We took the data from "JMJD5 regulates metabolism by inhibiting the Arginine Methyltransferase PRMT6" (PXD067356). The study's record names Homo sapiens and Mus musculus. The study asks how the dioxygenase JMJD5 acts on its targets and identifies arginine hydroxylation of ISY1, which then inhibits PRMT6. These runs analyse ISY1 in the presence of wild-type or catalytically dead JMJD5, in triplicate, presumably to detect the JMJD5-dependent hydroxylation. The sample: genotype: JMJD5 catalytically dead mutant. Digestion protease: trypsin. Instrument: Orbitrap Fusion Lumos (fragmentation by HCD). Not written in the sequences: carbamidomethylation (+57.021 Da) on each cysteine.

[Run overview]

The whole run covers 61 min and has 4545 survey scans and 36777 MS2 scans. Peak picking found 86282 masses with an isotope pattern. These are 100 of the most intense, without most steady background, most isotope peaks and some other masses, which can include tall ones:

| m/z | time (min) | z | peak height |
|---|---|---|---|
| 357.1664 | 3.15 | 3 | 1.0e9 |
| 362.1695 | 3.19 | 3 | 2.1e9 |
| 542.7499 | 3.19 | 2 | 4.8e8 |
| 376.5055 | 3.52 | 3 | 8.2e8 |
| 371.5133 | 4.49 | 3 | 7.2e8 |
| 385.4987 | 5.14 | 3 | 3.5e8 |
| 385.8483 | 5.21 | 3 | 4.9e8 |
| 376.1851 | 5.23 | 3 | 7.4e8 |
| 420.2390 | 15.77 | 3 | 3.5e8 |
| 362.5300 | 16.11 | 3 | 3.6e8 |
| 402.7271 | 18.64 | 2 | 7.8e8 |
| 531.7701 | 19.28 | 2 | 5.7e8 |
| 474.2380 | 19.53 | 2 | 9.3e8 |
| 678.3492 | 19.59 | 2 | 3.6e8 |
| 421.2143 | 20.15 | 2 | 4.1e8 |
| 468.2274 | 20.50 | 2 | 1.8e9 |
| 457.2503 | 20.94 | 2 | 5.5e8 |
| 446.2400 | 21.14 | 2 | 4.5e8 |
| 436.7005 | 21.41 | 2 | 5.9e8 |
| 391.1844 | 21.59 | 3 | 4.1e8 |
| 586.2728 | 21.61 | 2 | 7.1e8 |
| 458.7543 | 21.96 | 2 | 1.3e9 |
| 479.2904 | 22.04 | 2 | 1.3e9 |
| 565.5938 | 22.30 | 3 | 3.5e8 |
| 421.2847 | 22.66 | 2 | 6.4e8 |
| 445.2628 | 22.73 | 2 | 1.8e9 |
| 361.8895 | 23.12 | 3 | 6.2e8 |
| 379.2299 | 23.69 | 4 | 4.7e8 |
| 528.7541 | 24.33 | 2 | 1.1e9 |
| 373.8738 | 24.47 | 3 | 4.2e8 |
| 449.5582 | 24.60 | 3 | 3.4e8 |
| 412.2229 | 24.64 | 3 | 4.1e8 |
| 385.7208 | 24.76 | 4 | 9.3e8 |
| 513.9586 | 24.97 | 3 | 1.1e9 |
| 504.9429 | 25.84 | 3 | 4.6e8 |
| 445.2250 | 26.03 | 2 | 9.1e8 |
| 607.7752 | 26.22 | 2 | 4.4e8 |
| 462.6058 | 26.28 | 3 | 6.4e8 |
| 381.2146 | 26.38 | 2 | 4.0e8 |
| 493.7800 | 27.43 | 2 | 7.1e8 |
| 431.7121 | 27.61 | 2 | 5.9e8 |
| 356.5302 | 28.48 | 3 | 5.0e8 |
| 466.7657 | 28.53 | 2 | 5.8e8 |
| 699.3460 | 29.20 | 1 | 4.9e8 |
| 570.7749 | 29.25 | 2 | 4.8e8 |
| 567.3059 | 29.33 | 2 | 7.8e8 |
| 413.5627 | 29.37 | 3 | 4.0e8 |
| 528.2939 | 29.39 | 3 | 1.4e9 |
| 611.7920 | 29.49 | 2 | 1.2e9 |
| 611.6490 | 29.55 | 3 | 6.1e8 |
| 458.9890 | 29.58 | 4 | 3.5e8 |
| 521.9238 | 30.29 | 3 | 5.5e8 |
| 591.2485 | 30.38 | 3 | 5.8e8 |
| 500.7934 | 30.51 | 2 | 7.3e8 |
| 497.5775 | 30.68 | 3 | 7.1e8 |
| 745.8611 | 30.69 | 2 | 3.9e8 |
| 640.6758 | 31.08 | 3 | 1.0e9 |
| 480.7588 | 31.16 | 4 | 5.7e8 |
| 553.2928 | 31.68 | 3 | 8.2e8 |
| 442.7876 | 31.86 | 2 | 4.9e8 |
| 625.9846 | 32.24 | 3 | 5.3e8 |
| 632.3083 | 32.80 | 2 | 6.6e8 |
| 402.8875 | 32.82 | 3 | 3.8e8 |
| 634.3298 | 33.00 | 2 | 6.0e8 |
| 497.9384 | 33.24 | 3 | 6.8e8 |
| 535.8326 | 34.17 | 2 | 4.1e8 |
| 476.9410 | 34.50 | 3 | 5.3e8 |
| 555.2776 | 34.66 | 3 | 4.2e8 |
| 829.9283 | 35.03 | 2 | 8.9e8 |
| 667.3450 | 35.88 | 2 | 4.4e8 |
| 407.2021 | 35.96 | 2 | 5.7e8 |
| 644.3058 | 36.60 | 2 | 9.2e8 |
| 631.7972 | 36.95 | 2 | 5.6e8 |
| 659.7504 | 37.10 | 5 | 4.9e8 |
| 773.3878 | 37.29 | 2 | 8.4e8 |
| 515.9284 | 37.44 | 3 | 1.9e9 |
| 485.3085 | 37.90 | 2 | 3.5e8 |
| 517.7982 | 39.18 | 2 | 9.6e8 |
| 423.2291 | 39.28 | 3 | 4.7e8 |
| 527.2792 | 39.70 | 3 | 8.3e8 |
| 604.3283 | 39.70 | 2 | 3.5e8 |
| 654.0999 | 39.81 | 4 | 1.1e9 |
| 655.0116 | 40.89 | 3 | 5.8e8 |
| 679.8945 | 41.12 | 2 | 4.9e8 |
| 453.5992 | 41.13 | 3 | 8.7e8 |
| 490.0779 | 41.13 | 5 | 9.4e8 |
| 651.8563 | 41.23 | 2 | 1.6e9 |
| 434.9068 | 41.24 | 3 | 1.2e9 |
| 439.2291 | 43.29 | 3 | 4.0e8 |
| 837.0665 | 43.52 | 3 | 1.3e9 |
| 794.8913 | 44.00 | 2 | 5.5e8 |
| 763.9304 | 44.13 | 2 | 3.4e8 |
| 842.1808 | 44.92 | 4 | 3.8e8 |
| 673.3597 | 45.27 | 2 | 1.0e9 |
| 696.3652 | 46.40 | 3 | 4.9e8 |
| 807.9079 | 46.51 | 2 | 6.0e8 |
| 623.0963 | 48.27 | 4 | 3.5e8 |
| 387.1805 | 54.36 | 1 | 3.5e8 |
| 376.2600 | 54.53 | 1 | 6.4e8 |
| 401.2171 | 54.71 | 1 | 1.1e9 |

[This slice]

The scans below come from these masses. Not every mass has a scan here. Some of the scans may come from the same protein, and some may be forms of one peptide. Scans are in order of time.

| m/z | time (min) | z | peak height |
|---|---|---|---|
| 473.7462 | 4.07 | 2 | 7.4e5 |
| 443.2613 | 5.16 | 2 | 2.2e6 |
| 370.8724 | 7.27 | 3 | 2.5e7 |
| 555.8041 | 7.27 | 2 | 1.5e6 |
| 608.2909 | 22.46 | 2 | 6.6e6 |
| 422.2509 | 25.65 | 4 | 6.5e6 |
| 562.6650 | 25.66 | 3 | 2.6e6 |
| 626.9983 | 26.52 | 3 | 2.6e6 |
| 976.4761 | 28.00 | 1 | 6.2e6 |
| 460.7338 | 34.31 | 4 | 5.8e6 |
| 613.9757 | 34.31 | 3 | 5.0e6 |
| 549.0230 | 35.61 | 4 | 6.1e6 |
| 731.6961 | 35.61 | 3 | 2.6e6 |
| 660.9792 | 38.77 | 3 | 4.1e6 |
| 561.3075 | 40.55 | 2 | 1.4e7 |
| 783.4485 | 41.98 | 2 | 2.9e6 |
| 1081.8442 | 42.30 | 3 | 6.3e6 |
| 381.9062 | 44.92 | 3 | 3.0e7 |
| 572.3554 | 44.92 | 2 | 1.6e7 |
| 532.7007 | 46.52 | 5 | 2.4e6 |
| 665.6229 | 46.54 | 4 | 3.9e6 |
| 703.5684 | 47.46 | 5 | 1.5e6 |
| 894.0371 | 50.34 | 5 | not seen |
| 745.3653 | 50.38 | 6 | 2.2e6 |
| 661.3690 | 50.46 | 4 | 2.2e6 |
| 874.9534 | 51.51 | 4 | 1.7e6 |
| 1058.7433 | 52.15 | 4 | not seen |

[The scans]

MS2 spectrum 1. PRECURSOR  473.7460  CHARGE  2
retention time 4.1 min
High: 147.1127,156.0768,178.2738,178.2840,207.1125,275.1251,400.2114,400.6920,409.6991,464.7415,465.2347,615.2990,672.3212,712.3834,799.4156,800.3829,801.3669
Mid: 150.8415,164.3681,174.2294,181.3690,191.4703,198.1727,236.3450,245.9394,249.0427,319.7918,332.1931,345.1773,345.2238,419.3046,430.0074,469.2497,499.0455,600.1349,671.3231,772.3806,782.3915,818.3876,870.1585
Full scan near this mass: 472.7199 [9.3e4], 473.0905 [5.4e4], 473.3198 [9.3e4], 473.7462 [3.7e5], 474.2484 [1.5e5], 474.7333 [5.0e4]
Peak labels:
147.1127,y1
332.1931,y3
469.2497,y4
712.3834,y6
799.4156,y7
400.2114,y7++
615.2990,b5
672.3212,b6
800.3829,b7
400.6920,b7++
782.3915,y7-NH3
207.1125,a2
772.3806,a7
464.7415,p-H2O++
465.2347,p-NH3++
Rank 1: FSSRHGQK [0.99]

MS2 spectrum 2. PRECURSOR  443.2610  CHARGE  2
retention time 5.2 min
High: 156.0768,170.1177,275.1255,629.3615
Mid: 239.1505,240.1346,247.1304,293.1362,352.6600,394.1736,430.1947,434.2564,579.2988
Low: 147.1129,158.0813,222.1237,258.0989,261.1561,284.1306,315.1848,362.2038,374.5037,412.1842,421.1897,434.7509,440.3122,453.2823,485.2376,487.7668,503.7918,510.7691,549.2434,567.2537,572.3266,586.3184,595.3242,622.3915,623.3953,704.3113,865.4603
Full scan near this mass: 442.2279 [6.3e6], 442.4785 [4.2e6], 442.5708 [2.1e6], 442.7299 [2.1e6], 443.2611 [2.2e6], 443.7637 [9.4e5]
Peak labels:
147.1129,y1
261.1561,y2
362.2038,y3
629.3615,y6
315.1848,y6++
239.1505,b2-H2O
240.1346,b2-NH3
434.2564,p-H2O++
434.7509,p-NH3++
Rank 1: QKPAVTNK [0.95]

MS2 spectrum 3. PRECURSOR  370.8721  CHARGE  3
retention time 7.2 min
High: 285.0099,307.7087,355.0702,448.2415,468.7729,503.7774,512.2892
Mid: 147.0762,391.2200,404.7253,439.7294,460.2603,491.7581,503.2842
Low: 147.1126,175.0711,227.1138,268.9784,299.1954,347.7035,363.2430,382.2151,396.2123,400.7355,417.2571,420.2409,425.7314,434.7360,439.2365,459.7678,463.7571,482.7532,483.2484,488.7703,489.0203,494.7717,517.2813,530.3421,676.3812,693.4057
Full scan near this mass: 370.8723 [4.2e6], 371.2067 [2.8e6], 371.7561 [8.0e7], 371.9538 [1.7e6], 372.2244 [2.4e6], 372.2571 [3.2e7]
Peak labels:
147.1126,y1
417.2571,y3
530.3421,y4
693.4057,y5
468.7729,y7++
512.2892,y8++
175.0711,b2
425.7314,b7++
482.7532,b8++
676.3812,y5-NH3
459.7678,y7-H2O++
460.2603,y7-NH3++
503.2842,y8-H2O++
503.7774,y8-NH3++
147.0762,a2
Rank 1: SSSRYLRNK [0.99]

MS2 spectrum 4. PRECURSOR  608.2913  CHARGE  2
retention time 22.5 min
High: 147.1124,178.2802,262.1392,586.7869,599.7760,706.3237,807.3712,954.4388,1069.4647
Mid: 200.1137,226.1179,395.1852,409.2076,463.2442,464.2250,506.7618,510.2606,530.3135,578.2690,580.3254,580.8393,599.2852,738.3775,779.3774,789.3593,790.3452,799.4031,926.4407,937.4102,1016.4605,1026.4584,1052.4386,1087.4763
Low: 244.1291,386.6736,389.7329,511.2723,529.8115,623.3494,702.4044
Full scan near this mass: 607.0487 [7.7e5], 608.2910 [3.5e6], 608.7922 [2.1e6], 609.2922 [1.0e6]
Peak labels:
147.1124,y1
262.1392,y2
409.2076,y3
1016.4605,y8
200.1137,b1
464.2250,b3
578.2690,b4
706.3237,b5
807.3712,b6
954.4388,b7
1069.4647,b8
244.1291,y2-H2O
789.3593,b6-H2O
790.3452,b6-NH3
395.1852,b6-H2O++
937.4102,b7-NH3
1052.4386,b8-NH3
779.3774,a6
926.4407,a7
599.2852,p-H2O++
599.7760,p-NH3++
Rank 1: [Carbamyl]-RYTNQTFDK [0.90]

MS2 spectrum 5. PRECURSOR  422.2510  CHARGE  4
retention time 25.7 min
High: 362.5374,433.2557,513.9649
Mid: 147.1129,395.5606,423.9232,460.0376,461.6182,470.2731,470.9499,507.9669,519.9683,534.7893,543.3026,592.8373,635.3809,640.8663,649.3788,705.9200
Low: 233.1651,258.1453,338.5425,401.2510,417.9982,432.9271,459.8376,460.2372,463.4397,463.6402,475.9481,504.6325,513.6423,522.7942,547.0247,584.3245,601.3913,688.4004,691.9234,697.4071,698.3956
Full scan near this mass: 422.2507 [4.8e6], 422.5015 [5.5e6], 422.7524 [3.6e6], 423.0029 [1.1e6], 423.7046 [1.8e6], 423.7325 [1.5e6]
Peak labels:
147.1129,y1
601.3913,y5
475.9481,y12+++
513.6423,y13+++
543.3026,b9++
362.5374,b9+++
592.8373,b10++
395.5606,b10+++
649.3788,b11++
433.2557,b11+++
705.9200,b12++
470.9499,b12+++
513.9649,b13+++
258.1453,y2-H2O
534.7893,b9-NH3++
584.3245,b10-NH3++
640.8663,b11-NH3++
697.4071,b12-NH3++
233.1651,a2
417.9982,p-NH3++++
Rank 1: FISRGRRPDVILEK [0.99]

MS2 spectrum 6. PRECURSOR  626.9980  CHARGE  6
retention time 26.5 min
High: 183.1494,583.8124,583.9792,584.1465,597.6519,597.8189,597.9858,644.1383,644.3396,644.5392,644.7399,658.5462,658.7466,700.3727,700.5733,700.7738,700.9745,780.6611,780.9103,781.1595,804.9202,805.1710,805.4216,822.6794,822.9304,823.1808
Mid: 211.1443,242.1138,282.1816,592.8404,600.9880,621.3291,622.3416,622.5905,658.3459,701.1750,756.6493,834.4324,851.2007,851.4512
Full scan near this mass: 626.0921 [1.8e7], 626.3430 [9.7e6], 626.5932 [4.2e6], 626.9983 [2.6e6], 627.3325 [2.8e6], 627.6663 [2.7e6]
Peak labels: none made
Rank 1: none found

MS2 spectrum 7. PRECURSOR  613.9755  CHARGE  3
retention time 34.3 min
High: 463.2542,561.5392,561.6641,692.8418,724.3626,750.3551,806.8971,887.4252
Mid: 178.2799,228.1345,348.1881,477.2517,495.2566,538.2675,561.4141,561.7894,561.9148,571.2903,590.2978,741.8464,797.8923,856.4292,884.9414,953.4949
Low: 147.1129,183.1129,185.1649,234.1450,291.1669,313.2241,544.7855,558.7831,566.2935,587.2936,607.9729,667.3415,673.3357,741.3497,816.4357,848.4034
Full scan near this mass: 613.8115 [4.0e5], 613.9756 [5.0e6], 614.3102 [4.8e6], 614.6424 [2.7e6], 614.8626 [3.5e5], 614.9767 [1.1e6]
Peak labels:
147.1129,y1
234.1450,y2
291.1669,y3
348.1881,y4
495.2566,y5
566.2935,y6
667.3415,y7
724.3626,y8
887.4252,y9
692.8418,y13++
750.3551,y14++
806.8971,y15++
538.2675,y15+++
856.4292,y16++
571.2903,y16+++
884.9414,y17++
590.2978,y17+++
228.1345,b3
816.4357,b8
953.4949,b9
477.2517,b9++
558.7831,b10++
587.2936,b11++
673.3357,b13++
741.3497,y14-H2O++
741.8464,y14-NH3++
797.8923,y15-H2O++
607.9729,p-H2O+++
Rank 1: AGVLDGRFHYGTAFGGSK [0.99]

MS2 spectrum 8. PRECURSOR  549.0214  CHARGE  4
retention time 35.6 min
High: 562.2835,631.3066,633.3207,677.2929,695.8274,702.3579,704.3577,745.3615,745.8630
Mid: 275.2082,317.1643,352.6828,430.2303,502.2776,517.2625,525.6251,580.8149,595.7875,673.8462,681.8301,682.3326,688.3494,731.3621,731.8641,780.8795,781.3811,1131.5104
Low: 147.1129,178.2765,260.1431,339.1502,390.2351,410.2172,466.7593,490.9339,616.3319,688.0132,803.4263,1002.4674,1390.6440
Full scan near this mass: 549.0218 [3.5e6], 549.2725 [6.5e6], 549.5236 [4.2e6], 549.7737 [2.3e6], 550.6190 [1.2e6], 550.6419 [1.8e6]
Peak labels:
147.1129,y1
430.2303,y4
517.2625,y5
677.2929,y6
339.1502,y6++
410.2172,b6++
466.7593,b7++
580.8149,b9++
616.3319,b10++
673.8462,b11++
702.3579,b12++
Rank 1: PIWRHEILDADGICSPGEK [0.90]

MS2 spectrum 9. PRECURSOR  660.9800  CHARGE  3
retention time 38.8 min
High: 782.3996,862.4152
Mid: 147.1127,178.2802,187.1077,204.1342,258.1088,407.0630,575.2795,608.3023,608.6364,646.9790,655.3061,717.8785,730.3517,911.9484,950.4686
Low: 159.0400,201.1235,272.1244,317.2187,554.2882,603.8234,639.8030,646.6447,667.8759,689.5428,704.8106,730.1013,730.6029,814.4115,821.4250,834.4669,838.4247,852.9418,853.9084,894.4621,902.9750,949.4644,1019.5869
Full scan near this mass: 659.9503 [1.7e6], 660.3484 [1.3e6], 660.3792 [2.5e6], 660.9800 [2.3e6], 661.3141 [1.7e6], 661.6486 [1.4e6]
Peak labels:
147.1127,y1
204.1342,y2
317.2187,y3
814.4115,y7
554.2882,y9++
603.8234,y10++
717.8785,y12++
782.3996,y13++
862.4152,y14++
575.2795,y14+++
911.9484,y15++
608.3023,y15+++
159.0400,b1
258.1088,b2
187.1077,y2-NH3
853.9084,y14-NH3++
655.3061,p-NH3+++
608.6364,y15+++ iso1
Rank 1: [Carbamyl]-DVCEDLVRHGYNYLGK [0.85]

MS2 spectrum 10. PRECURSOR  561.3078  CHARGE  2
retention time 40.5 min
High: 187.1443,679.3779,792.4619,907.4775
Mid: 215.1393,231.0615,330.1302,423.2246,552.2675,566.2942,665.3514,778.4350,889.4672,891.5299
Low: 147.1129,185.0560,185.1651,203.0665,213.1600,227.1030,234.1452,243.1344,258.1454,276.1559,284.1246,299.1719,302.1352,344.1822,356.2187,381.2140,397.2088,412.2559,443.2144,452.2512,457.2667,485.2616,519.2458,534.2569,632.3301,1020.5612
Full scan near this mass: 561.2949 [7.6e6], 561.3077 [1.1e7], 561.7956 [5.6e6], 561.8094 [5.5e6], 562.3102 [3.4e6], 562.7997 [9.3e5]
Peak labels:
147.1129,y1
276.1559,y2
423.2246,y3
552.2675,y4
665.3514,y5
778.4350,y6
907.4775,y7
1020.5612,y8
215.1393,b2
344.1822,b3
457.2667,b4
258.1454,y2-H2O
534.2569,y4-H2O
889.4672,y7-H2O
187.1443,a2
243.1344,internal IE
356.2187,internal IEL
485.2616,internal ELIE
519.2458,internal IEFE
Rank 1: TIELIEFEK [0.99]
Apparently also in the isolation window: DDVILNAFSK (2+, m/z 561.29): b2 231.0615, y2 234.1452, b3 330.1302, y3 381.2140, b4 443.2144, y4 452.2512, y5 566.2942, y6 679.3779, y7 792.4619, y8 891.5299

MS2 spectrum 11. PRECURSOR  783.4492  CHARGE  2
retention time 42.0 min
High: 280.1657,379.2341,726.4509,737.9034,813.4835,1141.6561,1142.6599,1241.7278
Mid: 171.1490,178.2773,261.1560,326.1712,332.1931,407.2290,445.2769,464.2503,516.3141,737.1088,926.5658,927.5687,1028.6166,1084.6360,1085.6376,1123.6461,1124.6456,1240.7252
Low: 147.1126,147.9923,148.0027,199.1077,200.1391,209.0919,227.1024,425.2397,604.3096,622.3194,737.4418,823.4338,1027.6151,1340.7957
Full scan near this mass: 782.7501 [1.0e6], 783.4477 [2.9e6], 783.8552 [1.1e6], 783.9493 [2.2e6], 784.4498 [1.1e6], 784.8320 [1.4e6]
Peak labels:
147.1126,y1
261.1560,y2
332.1931,y3
445.2769,y4
516.3141,y5
726.4509,y7
813.4835,y8
926.5658,y9
1027.6151,y10
1084.6360,y11
1141.6561,y12
1240.7252,y13
227.1024,b2
326.1712,b3
425.2397,b4
1123.6461,y12-H2O
209.0919,b2-H2O
407.2290,b4-H2O
464.2503,b5-H2O
622.3194,b7-H2O
199.1077,a2
1085.6376,y11 iso1
1124.6456,y12-H2O iso1
1142.6599,y12 iso1
Rank 1: EPVVGGTLSPLALANK [0.99]

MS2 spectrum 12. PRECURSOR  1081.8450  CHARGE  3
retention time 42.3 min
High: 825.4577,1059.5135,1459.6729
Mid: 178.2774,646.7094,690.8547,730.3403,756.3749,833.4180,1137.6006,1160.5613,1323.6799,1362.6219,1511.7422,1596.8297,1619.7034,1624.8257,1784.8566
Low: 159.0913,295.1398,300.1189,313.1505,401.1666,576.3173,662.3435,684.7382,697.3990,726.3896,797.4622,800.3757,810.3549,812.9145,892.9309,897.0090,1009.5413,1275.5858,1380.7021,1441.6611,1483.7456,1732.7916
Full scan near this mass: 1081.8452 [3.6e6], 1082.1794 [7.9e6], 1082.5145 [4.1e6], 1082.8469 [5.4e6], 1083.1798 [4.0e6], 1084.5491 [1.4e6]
Peak labels:
576.3173,y5
833.4180,y8
1059.5135,y10
1160.5613,y11
1275.5858,y12
1362.6219,y13
1459.6729,y14
730.3403,y14++
1619.7034,y15
810.3549,y15++
1732.7916,y16
697.3990,b7
825.4577,b8
1009.5413,b10
1137.6006,b11
1323.6799,b12
662.3435,b12++
1380.7021,b13
690.8547,b13++
1511.7422,b14
756.3749,b14++
1624.8257,b15
812.9145,b15++
1784.8566,b16
892.9309,b16++
1441.6611,y14-H2O
797.4622,a8
1483.7456,a14
1596.8297,a15
295.1398,internal QPS-H2O
300.1189,internal PSD
313.1505,internal QPS
401.1666,internal PSDT
159.0913,imm W
Rank 1: VSGPRSLQPSQWGMLCPSDTPEGEACGLVK [0.99]

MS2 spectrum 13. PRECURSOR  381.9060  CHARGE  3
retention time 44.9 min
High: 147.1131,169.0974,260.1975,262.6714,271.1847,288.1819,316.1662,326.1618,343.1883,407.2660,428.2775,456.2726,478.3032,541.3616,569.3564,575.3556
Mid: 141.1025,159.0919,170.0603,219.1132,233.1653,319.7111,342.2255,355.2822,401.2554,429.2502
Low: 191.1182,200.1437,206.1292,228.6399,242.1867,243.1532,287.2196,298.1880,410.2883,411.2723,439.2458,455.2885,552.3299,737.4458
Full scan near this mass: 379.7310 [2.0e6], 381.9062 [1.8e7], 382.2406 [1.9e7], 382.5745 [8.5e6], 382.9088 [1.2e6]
Peak labels:
147.1131,y1
260.1975,y2
407.2660,y3
478.3032,y4
575.3556,y5
288.1819,y5++
343.1883,b2
456.2726,b3
228.6399,b3++
569.3564,b4
737.4458,b6
242.1867,y2-H2O
326.1618,b2-NH3
439.2458,b3-NH3
552.3299,b4-NH3
428.2775,a3
541.3616,a4
141.1025,internal PA-CO
169.0974,internal PA
191.1182,internal AF-CO
219.1132,internal AF
316.1662,internal PAF
429.2502,internal LPAF
159.0919,imm W
Rank 1: WRLLPAFLK [0.99]

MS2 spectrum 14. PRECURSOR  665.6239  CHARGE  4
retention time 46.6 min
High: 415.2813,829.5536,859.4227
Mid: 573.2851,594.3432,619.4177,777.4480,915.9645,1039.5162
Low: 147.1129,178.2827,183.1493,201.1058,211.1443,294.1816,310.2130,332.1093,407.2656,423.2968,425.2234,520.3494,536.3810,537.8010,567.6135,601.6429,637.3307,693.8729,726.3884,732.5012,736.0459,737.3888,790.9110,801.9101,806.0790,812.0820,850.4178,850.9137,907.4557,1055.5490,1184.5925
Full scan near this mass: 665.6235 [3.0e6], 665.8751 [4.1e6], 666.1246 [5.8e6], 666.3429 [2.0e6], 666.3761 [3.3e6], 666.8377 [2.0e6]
Peak labels:
147.1129,y1
294.1816,y2
407.2656,y3
520.3494,y4
619.4177,y5
310.2130,y5++
732.5012,y6
829.5536,y7
415.2813,y7++
637.3307,b10++
425.2234,b10+++
693.8729,b11++
737.3888,b12++
801.9101,b13++
859.4227,b14++
573.2851,b14+++
915.9645,b15++
850.4178,b14-H2O++
850.9137,b14-NH3++
907.4557,b15-NH3++
183.1493,internal IP-CO
211.1443,internal IP
332.1093,internal SED
423.2968,internal IPIV
536.3810,internal PIVII
Rank 1: QGRFYLRHNTLSEDIPIVIIFK [0.99]

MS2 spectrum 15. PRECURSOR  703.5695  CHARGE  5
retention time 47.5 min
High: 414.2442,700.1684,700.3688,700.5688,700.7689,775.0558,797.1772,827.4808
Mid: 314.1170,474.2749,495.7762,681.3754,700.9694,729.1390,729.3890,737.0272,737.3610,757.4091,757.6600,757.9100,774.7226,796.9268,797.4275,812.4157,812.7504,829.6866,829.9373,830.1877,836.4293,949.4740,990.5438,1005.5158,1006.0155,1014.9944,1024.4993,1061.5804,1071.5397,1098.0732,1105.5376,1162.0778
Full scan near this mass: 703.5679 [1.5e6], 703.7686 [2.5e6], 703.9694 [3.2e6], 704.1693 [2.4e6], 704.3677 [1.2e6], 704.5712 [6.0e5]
Peak labels:
474.2749,y4
827.4808,y7
414.2442,y7++
990.5438,y8
495.7762,y8++
1061.5804,y9
314.1170,b3-NH3
737.3610,b13-NH3++
1105.5376,b19-NH3++
1162.0778,b20-NH3++
700.1684,p-NH3^5
681.3754,internal PQKPMV
700.3688,p-NH3^5 iso1
700.5688,p-NH3^5 iso2
700.7689,p-NH3^5 iso3
Rank 1: QAMGTIGYNQRNRIDTLMYLLAYPQKPMVK [0.60]

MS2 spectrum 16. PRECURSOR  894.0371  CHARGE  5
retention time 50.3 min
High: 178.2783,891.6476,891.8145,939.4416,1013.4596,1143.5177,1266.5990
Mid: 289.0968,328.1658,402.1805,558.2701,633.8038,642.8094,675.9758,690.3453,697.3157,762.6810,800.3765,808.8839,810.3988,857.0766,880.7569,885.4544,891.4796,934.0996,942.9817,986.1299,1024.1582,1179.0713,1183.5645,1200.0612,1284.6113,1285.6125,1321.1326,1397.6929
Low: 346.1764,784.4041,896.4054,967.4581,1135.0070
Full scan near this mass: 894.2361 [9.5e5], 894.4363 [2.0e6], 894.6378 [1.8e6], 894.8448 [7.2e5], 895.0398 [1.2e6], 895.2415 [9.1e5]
Peak labels:
896.4054,y15++
1013.4596,y17++
675.9758,y17+++
1143.5177,y19++
762.6810,y19+++
1200.0612,y20++
800.3765,y20+++
857.0766,y22+++
880.7569,y23+++
934.0996,y24+++
986.1299,y26+++
697.3157,b6
810.3988,b7
939.4416,b8
1183.5645,b10
1284.6113,b11
642.8094,b11++
1397.6929,b12
784.4041,b14++
1135.0070,y19-NH3++
1266.5990,b11-H2O
633.8038,b11-H2O++
690.3453,b12-H2O++
289.0968,internal QC
328.1658,internal PFT-H2O
346.1764,internal PFT
402.1805,internal CAGL
Rank 1: DTTHLEIEPFTLLGVCAGLIPYPHHNQSPRNTYQCAMGK [0.90]

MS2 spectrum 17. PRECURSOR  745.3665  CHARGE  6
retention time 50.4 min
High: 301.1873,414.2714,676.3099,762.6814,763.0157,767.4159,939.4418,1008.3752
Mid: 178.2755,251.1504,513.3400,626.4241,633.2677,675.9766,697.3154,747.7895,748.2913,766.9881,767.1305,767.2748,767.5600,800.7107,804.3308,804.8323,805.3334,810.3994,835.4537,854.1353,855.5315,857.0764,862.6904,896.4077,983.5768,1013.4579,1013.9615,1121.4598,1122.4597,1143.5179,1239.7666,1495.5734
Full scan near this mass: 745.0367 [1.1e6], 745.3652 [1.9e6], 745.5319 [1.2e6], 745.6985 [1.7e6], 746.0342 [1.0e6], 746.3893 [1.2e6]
Peak labels:
896.4077,y15++
1013.4579,y17++
675.9766,y17+++
1143.5179,y19++
762.6814,y19+++
857.0764,y22+++
697.3154,b6
810.3994,b7
939.4418,b8
676.3099,y17+++ iso1
763.0157,y19+++ iso1
1013.9615,y17++ iso1
Rank 1: DTTHLEIEPFTLLGVCAGLIPYPHHNQSPRNTYQCAMGK at M+1 [0.60]

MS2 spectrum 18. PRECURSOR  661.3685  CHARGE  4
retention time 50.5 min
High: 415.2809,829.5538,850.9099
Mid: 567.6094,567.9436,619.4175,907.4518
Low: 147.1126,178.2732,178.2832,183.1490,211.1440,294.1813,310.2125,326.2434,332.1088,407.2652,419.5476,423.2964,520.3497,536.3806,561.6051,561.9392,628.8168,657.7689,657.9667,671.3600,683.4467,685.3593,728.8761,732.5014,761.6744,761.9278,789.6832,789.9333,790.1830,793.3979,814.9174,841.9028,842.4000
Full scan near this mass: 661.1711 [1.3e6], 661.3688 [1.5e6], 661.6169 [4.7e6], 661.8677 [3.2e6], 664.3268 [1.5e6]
Against scan 14, the neutral mass is about 17.02 Da lighter. The peaks in common include scan 14's y2, y3, y4, y5, y5++, y6, y7 and y7++. Moved by the same mass, divided by the ion's charge: that scan's b10++ to 628.8168, b10+++ to 419.5476, b11++ to 685.3593, b12++ to 728.8761, b13++ to 793.3979.
Peak labels:
147.1126,y1
294.1813,y2
407.2652,y3
520.3497,y4
619.4175,y5
310.2125,y5++
732.5014,y6
829.5538,y7
415.2809,y7++
628.8168,b10++
419.5476,b10+++
685.3593,b11++
728.8761,b12++
793.3979,b13++
850.9099,b14++
567.6094,b14+++
907.4518,b15++
841.9028,b14-H2O++
842.4000,b14-NH3++
183.1490,internal IP-CO
211.1440,internal IP
326.2434,internal IVI
332.1088,internal SED
423.2964,internal IPIV
536.3806,internal PIVII
683.4467,internal PIVIIF
567.9436,b14+++ iso1
Rank 1: [Gln->pyro-Glu]-QGRFYLRHNTLSEDIPIVIIFK [0.99]

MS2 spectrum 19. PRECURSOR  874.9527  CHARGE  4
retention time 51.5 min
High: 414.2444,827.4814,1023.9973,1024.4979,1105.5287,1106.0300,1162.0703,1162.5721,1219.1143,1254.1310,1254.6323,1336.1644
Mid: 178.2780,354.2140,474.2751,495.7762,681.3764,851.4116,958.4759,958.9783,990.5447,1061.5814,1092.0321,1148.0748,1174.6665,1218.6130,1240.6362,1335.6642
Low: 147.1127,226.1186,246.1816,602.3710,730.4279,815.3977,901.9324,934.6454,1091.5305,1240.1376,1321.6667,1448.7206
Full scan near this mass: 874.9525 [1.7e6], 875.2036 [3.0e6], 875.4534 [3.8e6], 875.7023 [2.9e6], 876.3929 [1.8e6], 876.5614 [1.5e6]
Peak labels:
147.1127,y1
246.1816,y2
474.2751,y4
602.3710,y5
730.4279,y6
827.4814,y7
414.2444,y7++
990.5447,y8
495.7762,y8++
1061.5814,y9
1174.6665,y10
851.4116,b15++
901.9324,b16++
958.4759,b17++
1023.9973,b18++
1105.5287,b19++
1162.0703,b20++
1218.6130,b21++
1254.1310,b22++
1335.6642,b23++
226.1186,internal PQ
354.2140,internal PQK
681.3764,internal PQKPMV
958.9783,b17++ iso1
1024.4979,b18++ iso1
1106.0300,b19++ iso1
1162.5721,b20++ iso1
1219.1143,b21++ iso1
1254.6323,b22++ iso1
1336.1644,b23++ iso1
Rank 1: [Gln->pyro-Glu]-QAMGTIGYNQRNRIDTLMYLLAYPQKPMVK [0.90]

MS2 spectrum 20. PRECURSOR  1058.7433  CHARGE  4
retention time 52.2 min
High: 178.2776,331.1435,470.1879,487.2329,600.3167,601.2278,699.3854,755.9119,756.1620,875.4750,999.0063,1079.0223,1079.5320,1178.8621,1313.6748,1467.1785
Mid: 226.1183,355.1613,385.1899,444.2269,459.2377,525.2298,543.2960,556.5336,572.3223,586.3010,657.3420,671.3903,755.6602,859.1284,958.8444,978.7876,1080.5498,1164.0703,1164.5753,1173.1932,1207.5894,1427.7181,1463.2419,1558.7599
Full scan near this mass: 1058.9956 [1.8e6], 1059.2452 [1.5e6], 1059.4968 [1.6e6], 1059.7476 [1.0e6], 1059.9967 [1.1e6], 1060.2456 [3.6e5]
Peak labels:
875.4750,y8
1313.6748,y12
657.3420,y12++
1427.7181,y13
1558.7599,y14
999.0063,y18++
1079.0223,y19++
1164.0703,y21++
1207.5894,y22++
1467.1785,y26++
487.2329,b5
600.3167,b6
699.3854,b7
459.2377,a5
572.3223,a6
671.3903,a7
331.1435,internal CGL
355.1613,internal PQE
444.2269,internal CGLI
470.1879,internal PQED
601.2278,internal PQEDM
1079.5320,y19++ iso1
1164.5753,y21++ iso1
Rank 1: GVCGLIVPQEDMPFCDSGICPDIIMNPHGFPSRMTVGK [0.90]

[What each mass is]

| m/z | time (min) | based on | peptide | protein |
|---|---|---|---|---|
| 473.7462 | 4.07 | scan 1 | FSSRHGQK | POLR3B |
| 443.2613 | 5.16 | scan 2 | QKPAVTNK | POLR3B |
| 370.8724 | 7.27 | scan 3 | SSSRYLRNK | NDUFA9 |
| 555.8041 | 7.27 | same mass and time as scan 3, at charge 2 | SSSRYLRNK | NDUFA9 |
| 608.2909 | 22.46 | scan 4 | [Carbamyl]-RYTNQTFDK | POLR3B |
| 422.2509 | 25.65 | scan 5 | FISRGRRPDVILEK | KAT14 |
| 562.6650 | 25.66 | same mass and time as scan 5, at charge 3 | FISRGRRPDVILEK | KAT14 |
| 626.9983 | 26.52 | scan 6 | unlabelled | - |
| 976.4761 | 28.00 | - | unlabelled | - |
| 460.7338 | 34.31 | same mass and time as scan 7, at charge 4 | AGVLDGRFHYGTAFGGSK | POLR3B |
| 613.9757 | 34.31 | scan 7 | AGVLDGRFHYGTAFGGSK | POLR3B |
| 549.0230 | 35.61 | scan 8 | PIWRHEILDADGICSPGEK | POLR3B |
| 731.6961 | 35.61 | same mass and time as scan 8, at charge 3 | PIWRHEILDADGICSPGEK | POLR3B |
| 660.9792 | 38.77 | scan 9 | [Carbamyl]-DVCEDLVRHGYNYLGK | POLR3B |
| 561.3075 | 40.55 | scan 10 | TIELIEFEK | POLR3B |
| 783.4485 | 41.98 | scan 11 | EPVVGGTLSPLALANK | PER1 |
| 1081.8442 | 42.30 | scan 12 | VSGPRSLQPSQWGMLCPSDTPEGEACGLVK | POLR3B |
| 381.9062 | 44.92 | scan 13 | WRLLPAFLK | POLR3B |
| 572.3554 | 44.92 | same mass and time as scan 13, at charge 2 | WRLLPAFLK | POLR3B |
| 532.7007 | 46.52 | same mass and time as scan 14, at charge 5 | QGRFYLRHNTLSEDIPIVIIFK | POLR3B |
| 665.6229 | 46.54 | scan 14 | QGRFYLRHNTLSEDIPIVIIFK | POLR3B |
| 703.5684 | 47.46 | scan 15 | QAMGTIGYNQRNRIDTLMYLLAYPQKPMVK (uncertain) | POLR3B, if the peptide is right |
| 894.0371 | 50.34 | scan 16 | DTTHLEIEPFTLLGVCAGLIPYPHHNQSPRNTYQCAMGK | POLR3B |
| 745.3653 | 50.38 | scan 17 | DTTHLEIEPFTLLGVCAGLIPYPHHNQSPRNTYQCAMGK at M+1 (uncertain) | POLR3B, if the peptide is right |
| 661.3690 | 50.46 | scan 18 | [Gln->pyro-Glu]-QGRFYLRHNTLSEDIPIVIIFK | POLR3B |
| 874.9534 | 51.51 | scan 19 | [Gln->pyro-Glu]-QAMGTIGYNQRNRIDTLMYLLAYPQKPMVK | POLR3B |
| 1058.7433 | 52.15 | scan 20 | GVCGLIVPQEDMPFCDSGICPDIIMNPHGFPSRMTVGK | POLR3B |

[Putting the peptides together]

- Scans 1, 2, 4, 7, 8, 9, 10, 12, 13, 14, 16, 18, 19 and 20: 13 peptides of DNA-directed RNA polymerase III subunit RPC2 (POLR3B, Q9NW08). These scans cover residues 27-35, 220-241, 465-494, 602-609, 653-721, 724-732, 781-789, 802-820, 897-942, 951-968 and 971-986 of its 1133 residues. Scans 15 and 17 may belong here too.